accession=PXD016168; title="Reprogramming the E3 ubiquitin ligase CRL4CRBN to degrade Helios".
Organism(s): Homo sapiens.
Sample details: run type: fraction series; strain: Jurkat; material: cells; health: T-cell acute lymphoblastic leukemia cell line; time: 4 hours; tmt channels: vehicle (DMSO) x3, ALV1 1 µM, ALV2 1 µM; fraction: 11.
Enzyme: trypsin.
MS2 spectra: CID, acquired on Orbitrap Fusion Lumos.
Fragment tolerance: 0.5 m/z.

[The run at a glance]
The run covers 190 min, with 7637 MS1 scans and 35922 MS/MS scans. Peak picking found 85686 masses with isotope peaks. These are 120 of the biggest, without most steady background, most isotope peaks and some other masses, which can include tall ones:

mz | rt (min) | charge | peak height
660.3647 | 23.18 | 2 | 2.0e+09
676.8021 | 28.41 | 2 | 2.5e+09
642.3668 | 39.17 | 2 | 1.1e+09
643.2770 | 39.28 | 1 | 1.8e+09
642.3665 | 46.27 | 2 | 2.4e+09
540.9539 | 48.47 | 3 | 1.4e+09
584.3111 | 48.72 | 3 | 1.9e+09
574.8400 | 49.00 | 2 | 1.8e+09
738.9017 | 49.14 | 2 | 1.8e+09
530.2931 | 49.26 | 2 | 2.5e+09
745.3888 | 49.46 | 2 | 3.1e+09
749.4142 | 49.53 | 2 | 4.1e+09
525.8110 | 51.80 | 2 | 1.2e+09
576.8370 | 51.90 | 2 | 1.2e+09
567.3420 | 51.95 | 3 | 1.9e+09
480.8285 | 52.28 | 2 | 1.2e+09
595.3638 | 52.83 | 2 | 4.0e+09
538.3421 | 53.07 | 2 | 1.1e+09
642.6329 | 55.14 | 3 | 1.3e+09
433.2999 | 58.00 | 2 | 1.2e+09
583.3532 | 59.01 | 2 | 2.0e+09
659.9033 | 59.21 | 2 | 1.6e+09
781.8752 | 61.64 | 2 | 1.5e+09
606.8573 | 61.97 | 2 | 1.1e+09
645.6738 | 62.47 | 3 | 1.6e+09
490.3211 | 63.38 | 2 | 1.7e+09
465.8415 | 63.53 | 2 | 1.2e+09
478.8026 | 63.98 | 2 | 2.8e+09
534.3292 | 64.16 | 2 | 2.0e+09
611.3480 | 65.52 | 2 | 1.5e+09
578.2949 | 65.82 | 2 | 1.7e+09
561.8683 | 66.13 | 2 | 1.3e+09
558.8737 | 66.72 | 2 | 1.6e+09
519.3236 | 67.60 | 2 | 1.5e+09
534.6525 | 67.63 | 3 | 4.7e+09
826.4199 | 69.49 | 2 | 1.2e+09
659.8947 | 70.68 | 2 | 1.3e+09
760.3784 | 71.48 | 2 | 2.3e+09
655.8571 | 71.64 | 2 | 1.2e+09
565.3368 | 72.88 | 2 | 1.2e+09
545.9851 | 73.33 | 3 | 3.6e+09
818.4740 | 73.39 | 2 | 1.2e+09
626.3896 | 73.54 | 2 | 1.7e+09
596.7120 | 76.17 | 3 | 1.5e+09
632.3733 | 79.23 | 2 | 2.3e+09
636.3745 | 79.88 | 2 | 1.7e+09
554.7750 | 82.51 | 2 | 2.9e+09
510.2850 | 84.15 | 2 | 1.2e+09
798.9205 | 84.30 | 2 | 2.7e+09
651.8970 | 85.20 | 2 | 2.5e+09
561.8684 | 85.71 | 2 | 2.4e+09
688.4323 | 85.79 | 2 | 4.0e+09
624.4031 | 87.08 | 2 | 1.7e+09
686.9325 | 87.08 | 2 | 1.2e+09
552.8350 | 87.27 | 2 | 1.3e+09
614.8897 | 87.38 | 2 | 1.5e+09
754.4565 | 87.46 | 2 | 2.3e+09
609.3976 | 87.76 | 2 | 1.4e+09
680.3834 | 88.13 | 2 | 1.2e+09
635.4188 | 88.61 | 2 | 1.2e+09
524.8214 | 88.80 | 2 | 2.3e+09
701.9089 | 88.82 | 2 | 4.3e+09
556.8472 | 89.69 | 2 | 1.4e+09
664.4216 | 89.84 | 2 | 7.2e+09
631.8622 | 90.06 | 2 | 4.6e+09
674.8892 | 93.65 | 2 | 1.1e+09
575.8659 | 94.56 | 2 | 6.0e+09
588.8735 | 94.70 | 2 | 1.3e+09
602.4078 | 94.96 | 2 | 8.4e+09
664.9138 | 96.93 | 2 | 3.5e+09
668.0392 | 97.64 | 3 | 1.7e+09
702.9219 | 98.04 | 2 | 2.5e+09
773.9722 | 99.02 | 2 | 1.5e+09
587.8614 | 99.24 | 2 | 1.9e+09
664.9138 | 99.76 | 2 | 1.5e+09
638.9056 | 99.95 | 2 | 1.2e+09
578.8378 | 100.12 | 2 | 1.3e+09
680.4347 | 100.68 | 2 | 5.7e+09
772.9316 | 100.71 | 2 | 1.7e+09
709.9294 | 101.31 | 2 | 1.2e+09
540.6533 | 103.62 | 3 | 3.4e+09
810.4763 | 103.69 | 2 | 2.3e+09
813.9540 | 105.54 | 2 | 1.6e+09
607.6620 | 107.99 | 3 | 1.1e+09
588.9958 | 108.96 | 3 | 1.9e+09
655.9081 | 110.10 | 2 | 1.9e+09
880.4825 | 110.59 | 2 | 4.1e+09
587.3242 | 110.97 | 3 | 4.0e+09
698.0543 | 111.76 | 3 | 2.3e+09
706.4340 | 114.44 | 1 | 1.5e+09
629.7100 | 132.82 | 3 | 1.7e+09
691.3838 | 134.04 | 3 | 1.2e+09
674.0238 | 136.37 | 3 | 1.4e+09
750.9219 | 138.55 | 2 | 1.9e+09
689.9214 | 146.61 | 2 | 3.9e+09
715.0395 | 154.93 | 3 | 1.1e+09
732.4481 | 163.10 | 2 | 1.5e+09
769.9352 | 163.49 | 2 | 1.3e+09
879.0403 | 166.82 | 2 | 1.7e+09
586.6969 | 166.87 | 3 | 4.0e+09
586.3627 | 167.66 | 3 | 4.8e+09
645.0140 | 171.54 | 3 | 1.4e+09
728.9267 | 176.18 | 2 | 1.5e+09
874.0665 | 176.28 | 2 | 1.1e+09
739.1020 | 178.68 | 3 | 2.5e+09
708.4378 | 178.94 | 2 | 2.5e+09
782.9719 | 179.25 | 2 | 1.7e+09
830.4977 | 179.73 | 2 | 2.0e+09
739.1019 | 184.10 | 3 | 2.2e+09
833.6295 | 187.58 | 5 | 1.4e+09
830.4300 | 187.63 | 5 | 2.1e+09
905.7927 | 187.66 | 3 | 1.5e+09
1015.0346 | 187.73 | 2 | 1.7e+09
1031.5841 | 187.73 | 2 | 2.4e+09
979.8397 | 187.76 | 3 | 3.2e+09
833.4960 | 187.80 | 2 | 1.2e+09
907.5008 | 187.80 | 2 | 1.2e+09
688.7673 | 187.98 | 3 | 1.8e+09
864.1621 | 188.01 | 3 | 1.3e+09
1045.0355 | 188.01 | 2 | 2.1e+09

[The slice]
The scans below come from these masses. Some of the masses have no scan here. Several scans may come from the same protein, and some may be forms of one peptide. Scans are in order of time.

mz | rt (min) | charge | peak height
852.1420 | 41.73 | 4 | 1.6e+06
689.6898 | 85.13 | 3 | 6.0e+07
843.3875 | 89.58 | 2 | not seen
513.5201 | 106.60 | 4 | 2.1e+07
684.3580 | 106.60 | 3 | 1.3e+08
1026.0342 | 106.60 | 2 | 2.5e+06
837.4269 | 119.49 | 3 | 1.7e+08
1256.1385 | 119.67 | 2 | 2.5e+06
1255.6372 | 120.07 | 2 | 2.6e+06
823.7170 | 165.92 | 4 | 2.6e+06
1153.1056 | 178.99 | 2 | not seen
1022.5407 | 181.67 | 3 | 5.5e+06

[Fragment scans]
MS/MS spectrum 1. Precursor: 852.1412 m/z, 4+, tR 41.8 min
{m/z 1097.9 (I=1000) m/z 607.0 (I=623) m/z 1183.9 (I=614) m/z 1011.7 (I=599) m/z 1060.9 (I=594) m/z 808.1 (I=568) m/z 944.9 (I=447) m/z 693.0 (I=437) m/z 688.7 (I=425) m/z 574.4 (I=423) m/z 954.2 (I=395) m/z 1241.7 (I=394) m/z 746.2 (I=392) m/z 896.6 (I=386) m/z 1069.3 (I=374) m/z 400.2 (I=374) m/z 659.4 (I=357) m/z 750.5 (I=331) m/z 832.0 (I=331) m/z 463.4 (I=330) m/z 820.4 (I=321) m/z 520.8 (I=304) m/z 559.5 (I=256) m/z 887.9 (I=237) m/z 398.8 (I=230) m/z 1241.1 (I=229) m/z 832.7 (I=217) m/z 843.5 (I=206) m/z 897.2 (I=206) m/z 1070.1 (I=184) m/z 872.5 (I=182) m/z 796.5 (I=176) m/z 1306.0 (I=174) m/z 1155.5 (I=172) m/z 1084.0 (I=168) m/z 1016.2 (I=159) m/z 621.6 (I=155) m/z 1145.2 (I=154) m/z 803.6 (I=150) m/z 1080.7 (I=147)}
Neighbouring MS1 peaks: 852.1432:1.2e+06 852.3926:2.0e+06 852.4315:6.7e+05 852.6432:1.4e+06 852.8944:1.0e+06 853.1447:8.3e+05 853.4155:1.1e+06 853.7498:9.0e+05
Matched peaks:
574.4 y3
559.5 y5^2
688.7 y7^2
746.2 y8^2
803.6 y9^2
832.0 y10^2
896.6 y11^2
954.2 y12^2
1011.7 y13^2
1069.3 y14^2
1097.9 y15^2
1155.5 y16^2
1183.9 y17^2
1241.1 y18^2
1306.0 y19^2
659.4 b4
796.5 b5
398.8 b5^2
463.4 b6^2
520.8 b7^2
607.0 b9^2
693.0 b11^2
750.5 b12^2
808.1 b13^2
872.5 b14^2
1016.2 b17^2
1080.7 b18^2
1145.2 b19^2
Hits:
#1 [+229.1629]-SVNEHEDGDGDDDEGDDEEWK[+229.1629]PTK[+229.1629] (99%)
Source protein: Chromosome-associated kinesin KIF4A (KIF4A, O95239)

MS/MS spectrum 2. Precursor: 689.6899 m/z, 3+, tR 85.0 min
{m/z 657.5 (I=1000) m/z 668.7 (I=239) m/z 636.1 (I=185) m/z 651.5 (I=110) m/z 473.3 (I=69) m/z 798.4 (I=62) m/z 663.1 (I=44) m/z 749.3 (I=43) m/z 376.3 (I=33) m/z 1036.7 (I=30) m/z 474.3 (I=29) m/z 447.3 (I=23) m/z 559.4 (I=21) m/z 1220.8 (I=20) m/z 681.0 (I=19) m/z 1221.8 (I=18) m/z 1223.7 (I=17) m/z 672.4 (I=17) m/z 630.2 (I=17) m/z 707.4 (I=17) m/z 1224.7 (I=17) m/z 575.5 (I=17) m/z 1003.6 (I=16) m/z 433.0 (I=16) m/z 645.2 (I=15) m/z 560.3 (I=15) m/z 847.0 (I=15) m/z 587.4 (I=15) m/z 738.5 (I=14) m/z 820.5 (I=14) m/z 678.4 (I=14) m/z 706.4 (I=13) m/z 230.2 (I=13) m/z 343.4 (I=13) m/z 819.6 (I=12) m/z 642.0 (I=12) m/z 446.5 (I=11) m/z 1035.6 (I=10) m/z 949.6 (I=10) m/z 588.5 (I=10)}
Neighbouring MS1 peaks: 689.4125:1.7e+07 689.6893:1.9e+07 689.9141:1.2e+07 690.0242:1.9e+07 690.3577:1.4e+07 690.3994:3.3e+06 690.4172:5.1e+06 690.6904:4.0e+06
Matched peaks:
376.3 y1
473.3 y2
447.3 y10-H3PO4^3
749.3 b12-H3PO4^2
657.5 p-H3PO4^3
474.3 y2 13C
Hits:
#1 [+229.1629]-LC[+57.0215]AGIM[+15.9949]ITAS[+79.9663]HNPK[+229.1629] (60%)
#2 [+229.1629]-LC[+57.0215]AGIM[+15.9949]IT[+79.9663]ASHNPK[+229.1629] (5%)
The peaks do not settle the modification site.
Source protein: Phosphopentomutase (PGM2, Q96G03), if the peptide is right

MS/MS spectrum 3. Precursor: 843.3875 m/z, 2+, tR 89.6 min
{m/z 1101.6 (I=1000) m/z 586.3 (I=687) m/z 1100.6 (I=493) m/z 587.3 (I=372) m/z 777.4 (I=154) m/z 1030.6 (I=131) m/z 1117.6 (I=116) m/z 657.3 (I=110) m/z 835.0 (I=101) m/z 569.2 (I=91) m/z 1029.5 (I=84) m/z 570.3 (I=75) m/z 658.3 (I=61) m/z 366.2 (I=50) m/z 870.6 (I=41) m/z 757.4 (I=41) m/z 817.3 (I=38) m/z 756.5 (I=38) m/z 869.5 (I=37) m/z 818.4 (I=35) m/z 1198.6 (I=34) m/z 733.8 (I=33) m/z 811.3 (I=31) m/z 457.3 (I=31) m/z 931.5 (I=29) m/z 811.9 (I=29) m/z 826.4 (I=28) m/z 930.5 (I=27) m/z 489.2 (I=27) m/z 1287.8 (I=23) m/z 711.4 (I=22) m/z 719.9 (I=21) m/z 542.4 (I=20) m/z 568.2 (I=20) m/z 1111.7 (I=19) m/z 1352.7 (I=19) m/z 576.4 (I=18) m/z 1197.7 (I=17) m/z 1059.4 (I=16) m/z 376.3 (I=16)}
Matched peaks:
489.2 y5
586.3 y6
657.3 y7
817.3 y8
930.5 y9
1059.4 y10
756.5 b4
869.5 b5
1029.5 b6
1100.6 b7
1197.7 b8
569.2 y6-NH3
658.3 y7 13C
Hits:
#1 [+229.1629]-YYAELC[+57.0215]APPGNSD (99%)
Source protein: Phosphopentomutase (PGM2, Q96G03)

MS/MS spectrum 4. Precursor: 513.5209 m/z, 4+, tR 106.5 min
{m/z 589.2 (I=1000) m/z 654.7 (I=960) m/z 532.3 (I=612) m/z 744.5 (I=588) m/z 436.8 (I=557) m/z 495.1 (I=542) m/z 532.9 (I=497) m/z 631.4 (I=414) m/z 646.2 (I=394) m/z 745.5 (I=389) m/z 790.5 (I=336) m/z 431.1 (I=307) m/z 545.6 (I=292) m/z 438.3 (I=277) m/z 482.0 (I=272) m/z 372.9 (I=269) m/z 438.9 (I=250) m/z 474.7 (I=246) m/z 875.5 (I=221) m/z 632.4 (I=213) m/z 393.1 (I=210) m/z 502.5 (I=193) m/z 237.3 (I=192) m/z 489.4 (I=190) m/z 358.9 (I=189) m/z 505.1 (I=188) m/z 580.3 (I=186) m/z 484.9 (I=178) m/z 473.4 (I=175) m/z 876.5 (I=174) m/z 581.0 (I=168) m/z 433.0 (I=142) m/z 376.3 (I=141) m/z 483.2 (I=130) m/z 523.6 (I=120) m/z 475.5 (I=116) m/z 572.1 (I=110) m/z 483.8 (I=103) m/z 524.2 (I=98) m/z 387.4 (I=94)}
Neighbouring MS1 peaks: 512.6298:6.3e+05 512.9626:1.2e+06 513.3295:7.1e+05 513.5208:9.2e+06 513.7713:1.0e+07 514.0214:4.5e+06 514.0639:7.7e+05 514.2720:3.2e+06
Matched peaks:
376.3 y1
473.4 y2
237.3 y2^2
482.0 y6^2
532.3 y7^2
589.2 y8^2
393.1 y8^3
654.7 y9^2
436.8 y9^3
631.4 b4
744.5 b5
875.5 b6
495.1 b7^2
545.6 b8^2
581.0 b9^2
572.1 b9-H2O^2
489.4 p-H3PO4^4
632.4 b4 13C
Hits:
#1 [+229.1629]-LC[+57.0215]AGIMITAS[+79.9663]HNPK[+229.1629] (90%)
Source protein: Phosphopentomutase (PGM2, Q96G03)

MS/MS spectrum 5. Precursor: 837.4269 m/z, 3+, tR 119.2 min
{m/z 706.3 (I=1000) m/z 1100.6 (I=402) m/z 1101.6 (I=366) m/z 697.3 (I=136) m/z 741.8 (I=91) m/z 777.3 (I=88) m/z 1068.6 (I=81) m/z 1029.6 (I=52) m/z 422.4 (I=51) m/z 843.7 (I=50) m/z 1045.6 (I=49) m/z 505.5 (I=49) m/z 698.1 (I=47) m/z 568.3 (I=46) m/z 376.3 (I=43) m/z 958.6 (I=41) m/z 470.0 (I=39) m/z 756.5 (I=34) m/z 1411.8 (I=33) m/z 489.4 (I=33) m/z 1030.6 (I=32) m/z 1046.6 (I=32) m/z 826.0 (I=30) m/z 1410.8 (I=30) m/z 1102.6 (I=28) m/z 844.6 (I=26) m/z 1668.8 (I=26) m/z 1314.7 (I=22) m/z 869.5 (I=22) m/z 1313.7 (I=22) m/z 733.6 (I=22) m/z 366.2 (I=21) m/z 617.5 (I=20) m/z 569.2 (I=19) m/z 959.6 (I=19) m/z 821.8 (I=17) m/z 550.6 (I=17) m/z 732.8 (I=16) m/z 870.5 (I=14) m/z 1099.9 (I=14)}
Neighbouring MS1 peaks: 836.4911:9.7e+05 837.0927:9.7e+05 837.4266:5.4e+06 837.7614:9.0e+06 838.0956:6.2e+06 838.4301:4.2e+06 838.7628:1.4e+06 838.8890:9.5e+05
Relative to scan 3, the neutral mass is about 824.50 Da heavier. Recurring here: scan 3's b4, b5, b6 and b7. Shifted by that mass: that scan's y5 to 1313.7 (y10 here), y6 to 1410.8 (y11 here).
Matched peaks:
376.3 y1
489.4 y2
617.5 y3
843.7 y5
422.4 y5^2
958.6 y6
1045.6 y7
1313.7 y10
1410.8 y11
706.3 y11^2
741.8 y12^2
756.5 b4
869.5 b5
1029.6 b6
1100.6 b7
733.6 b11^2
777.3 b12^2
697.3 y11-NH3^2 or y11-H2O^2
844.6 y5 13C
870.5 b5 13C
959.6 y6 13C
1030.6 b6 13C
1046.6 y7 13C
1314.7 y10 13C
1411.8 y11 13C
Hits:
#1 [+229.1629]-YYAELC[+57.0215]APPGNSDPEQLK[+229.1629] (99%)
Source protein: Phosphopentomutase (PGM2, Q96G03)

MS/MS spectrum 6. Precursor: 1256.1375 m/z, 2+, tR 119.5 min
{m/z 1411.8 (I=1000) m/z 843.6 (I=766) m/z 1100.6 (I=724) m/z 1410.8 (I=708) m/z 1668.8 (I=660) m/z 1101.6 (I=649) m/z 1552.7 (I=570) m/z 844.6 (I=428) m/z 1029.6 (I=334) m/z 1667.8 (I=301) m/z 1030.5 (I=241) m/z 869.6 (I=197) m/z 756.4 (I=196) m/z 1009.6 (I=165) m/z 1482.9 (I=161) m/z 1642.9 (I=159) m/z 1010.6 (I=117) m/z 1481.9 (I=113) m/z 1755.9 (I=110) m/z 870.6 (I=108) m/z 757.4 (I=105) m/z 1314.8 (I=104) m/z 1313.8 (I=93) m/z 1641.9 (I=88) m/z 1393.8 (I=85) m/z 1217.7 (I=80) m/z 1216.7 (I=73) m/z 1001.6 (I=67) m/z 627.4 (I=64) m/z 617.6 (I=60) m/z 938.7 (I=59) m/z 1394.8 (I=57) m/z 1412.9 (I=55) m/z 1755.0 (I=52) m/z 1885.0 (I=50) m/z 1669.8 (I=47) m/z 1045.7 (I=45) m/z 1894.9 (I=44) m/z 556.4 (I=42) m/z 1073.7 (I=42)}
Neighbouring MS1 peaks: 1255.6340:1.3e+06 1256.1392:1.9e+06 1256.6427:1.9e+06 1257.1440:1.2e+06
Matched peaks:
617.6 y3
843.6 y5
1045.7 y7
1216.7 y9
1313.8 y10
1410.8 y11
1481.9 y12
1641.9 y13
1755.0 y14
556.4 b2
627.4 b3
756.4 b4
869.6 b5
1029.6 b6
1100.6 b7
1552.7 b12
1667.8 b13
1393.8 y11-NH3
1001.6 a6
757.4 b4 13C
844.6 y5 13C
870.6 b5 13C
1030.5 b6 13C
1394.8 y11-NH3 13C
Hits:
#1 [+229.1629]-YYAELC[+57.0215]APPGNSDPEQLK[+229.1629] with an M+1 precursor (95%)
Source protein: Phosphopentomutase (PGM2, Q96G03)

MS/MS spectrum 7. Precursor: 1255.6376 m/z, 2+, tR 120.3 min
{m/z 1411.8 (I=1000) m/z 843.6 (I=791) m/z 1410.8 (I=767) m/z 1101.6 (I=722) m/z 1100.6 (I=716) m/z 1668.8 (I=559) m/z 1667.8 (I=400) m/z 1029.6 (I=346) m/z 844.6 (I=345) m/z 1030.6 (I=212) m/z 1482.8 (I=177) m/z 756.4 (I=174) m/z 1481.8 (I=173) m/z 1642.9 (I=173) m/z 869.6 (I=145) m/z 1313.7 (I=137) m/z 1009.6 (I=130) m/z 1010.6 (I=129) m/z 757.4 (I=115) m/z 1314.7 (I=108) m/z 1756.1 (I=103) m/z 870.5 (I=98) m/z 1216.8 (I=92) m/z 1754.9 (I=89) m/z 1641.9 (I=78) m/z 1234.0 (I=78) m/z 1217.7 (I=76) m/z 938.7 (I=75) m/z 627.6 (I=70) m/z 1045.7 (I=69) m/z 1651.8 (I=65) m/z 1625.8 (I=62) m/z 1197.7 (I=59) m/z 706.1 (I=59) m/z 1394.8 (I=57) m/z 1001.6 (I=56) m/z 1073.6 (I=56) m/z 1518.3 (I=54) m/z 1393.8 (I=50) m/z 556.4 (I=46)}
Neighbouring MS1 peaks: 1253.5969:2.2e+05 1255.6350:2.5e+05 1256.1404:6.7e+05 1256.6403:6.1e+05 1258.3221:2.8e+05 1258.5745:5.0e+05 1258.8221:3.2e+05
The same neutral mass as scan 5, in a different charge state. Recurring here: scan 5's b5, b6, b7, y5, y7, y10, y11 and y11^2.
Matched peaks:
843.6 y5
1045.7 y7
1216.8 y9
1313.7 y10
1410.8 y11
706.1 y11^2
1481.8 y12
1641.9 y13
1754.9 y14
556.4 b2
627.6 b3
756.4 b4
869.6 b5
1029.6 b6
1100.6 b7
1197.7 b8
1667.8 b13
1393.8 y11-NH3
1001.6 a6
844.6 y5 13C
870.5 b5 13C
1030.6 b6 13C
1217.7 y9 13C
1314.7 y10 13C
1482.8 y12 13C
1756.1 y14 13C
Hits:
#1 [+229.1629]-YYAELC[+57.0215]APPGNSDPEQLK[+229.1629] (99%)
Source protein: Phosphopentomutase (PGM2, Q96G03)

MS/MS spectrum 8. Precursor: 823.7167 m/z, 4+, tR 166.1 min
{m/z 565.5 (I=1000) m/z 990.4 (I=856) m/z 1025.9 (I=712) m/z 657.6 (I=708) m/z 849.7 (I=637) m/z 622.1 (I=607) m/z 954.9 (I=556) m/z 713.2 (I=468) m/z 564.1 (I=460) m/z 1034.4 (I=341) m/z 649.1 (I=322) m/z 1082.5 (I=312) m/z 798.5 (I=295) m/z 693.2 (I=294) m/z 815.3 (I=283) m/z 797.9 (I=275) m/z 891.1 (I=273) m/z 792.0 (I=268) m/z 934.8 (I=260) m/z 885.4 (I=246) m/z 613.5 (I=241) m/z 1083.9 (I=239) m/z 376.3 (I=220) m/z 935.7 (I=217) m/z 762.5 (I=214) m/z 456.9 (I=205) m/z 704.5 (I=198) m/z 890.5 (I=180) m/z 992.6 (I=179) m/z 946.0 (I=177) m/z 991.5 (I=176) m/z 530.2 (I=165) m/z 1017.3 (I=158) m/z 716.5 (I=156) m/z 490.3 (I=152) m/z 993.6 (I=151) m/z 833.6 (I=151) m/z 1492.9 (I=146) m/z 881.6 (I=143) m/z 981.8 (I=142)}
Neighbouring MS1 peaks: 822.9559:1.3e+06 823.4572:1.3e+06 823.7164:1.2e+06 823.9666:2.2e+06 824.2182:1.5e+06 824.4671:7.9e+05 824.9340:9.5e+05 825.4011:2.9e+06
Matched peaks:
376.3 y1
564.1 y8^2
613.5 y9^2
649.1 y10^2
713.2 y11^2
762.5 y12^2
797.9 y13^2
833.6 y14^2
890.5 y15^2
954.9 y16^2
990.4 y17^2
1025.9 y18^2
1082.5 y19^2
530.2 b3
565.5 b9^2
622.1 b10^2
657.6 b11^2
693.2 b12^2
849.7 b15^2
885.4 b16^2
934.8 b17^2
1034.4 b19^2
1083.9 b20^2
881.6 y15-H2O^2
716.5 y4 or b5
Hits:
#1 [+229.1629]-QTASVTLQAIAAQNAAVQAVN[+0.9840]AHSNILK[+229.1629] (55%)
#2 [+229.1629]-QTASVTLQAIAAQNAAVQAVNAHSN[+0.9840]ILK[+229.1629] (20%)
The peaks do not settle the modification site.
Source protein: MICOS complex subunit MIC60 (IMMT, Q16891), if the peptide is right

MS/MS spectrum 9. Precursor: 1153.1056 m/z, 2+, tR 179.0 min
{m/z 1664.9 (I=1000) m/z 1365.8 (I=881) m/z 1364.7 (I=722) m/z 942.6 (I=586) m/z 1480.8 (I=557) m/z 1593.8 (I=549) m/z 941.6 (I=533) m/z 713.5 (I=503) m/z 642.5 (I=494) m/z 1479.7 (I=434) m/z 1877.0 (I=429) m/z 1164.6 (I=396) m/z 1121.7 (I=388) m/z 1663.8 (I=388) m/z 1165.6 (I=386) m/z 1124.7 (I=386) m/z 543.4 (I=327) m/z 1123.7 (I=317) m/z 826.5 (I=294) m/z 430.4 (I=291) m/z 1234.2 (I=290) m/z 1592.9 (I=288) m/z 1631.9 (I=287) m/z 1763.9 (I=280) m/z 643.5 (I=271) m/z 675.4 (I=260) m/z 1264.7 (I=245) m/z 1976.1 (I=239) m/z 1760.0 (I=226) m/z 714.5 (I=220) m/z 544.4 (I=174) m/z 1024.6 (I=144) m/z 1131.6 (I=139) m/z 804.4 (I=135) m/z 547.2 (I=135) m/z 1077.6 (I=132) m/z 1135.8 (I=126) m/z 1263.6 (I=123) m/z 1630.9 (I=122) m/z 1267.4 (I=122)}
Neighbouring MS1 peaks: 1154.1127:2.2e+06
Matched peaks:
547.2 y5
675.4 y6
804.4 y7
1077.6 y9
1164.6 y10
1263.6 y11
1364.7 y12
1479.7 y13
1592.9 y14
1663.8 y15
430.4 b2
543.4 b3
642.5 b4
713.5 b5
826.5 b6
941.6 b7
1630.9 b13
1024.6 b8-H2O
1123.7 b9-H2O
643.5 b4 13C
714.5 b5 13C
Hits:
#1 [+229.1629]-TVLVALDTVSC[+57.0215]LEQGNNSR (99%)
Source protein: Chromosome-associated kinesin KIF4A (KIF4A, O95239) (or a close relative)

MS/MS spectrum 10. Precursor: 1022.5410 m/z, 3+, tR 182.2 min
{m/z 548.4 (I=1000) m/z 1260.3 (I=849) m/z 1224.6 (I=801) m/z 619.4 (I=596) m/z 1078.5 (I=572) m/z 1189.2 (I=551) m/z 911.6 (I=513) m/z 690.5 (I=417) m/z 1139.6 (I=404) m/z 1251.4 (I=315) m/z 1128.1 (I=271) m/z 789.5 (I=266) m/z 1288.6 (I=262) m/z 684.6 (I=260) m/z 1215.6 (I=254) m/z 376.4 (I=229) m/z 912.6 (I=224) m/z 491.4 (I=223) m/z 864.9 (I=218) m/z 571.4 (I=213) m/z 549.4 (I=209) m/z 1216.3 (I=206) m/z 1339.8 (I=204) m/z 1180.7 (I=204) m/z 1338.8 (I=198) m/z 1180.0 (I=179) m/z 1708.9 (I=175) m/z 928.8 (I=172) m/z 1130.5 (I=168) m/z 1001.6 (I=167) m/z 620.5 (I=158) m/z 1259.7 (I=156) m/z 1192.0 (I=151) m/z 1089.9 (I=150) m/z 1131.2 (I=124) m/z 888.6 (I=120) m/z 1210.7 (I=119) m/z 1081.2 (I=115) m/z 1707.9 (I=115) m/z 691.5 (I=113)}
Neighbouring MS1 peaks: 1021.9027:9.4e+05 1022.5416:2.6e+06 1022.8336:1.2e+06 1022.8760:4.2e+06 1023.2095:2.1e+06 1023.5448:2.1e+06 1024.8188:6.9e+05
Matched peaks:
376.4 y1
491.4 y2
548.4 y3
619.4 y4
690.5 y5
789.5 y6
888.6 y7
864.9 y18^2
928.8 y19^2
1078.5 y22^2
1128.1 y23^2
1192.0 y24^2
571.4 b6
684.6 b7
911.6 b9
1210.7 b12
1338.8 b13
1089.9 b24^2
1224.6 b27^2
1259.7 b28^2
1288.6 b29^2
1707.9 b18-H2O
1708.9 b18-NH3
549.4 y3 13C
620.5 y4 13C
691.5 y5 13C
912.6 b9 13C
Hits:
#1 [+42.0106]-ATATIALQVNGQQGGGSEPAAAAAVVAAGDK[+229.1629] (90%)
Source protein: Poly(U)-binding-splicing factor PUF60 (PUF60, Q9UHX1)

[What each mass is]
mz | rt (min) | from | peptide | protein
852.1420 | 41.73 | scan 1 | [+229.1629]-SVNEHEDGDGDDDEGDDEEWK[+229.1629]PTK[+229.1629] | KIF4A
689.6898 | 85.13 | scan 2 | [+229.1629]-LC[+57.0215]AGIM[+15.9949]ITAS[+79.9663]HNPK[+229.1629] (uncertain) | PGM2, if the peptide is right
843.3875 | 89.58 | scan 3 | [+229.1629]-YYAELC[+57.0215]APPGNSD | PGM2
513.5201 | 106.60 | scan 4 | [+229.1629]-LC[+57.0215]AGIMITAS[+79.9663]HNPK[+229.1629] | PGM2
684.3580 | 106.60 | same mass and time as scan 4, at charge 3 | [+229.1629]-LC[+57.0215]AGIMITAS[+79.9663]HNPK[+229.1629] | PGM2
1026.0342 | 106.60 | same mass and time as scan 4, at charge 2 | [+229.1629]-LC[+57.0215]AGIMITAS[+79.9663]HNPK[+229.1629] | PGM2
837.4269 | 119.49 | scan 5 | [+229.1629]-YYAELC[+57.0215]APPGNSDPEQLK[+229.1629] | PGM2
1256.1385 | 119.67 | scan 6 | [+229.1629]-YYAELC[+57.0215]APPGNSDPEQLK[+229.1629] with an M+1 precursor | PGM2
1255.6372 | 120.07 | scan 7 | [+229.1629]-YYAELC[+57.0215]APPGNSDPEQLK[+229.1629] | PGM2
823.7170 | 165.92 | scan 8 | [+229.1629]-QTASVTLQAIAAQNAAVQAVN[+0.9840]AHSNILK[+229.1629] (uncertain) | IMMT, if the peptide is right
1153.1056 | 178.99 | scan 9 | [+229.1629]-TVLVALDTVSC[+57.0215]LEQGNNSR | KIF4A (or a close relative)
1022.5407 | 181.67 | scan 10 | [+42.0106]-ATATIALQVNGQQGGGSEPAAAAAVVAAGDK[+229.1629] | PUF60

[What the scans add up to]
- Scans 1 and 9: 2 peptides of Chromosome-associated kinesin KIF4A (KIF4A, O95239). These scans cover residues 180-198 and 1051-1074 of its 1232 residues. 1 of the peptides could also come from a close relative.
- Scans 3, 4, 5, 6 and 7: 3 peptides of Phosphopentomutase (PGM2, Q96G03). These scans cover residues 156-169 and 568-585 of its 612 residues. Scan 2 may belong here too.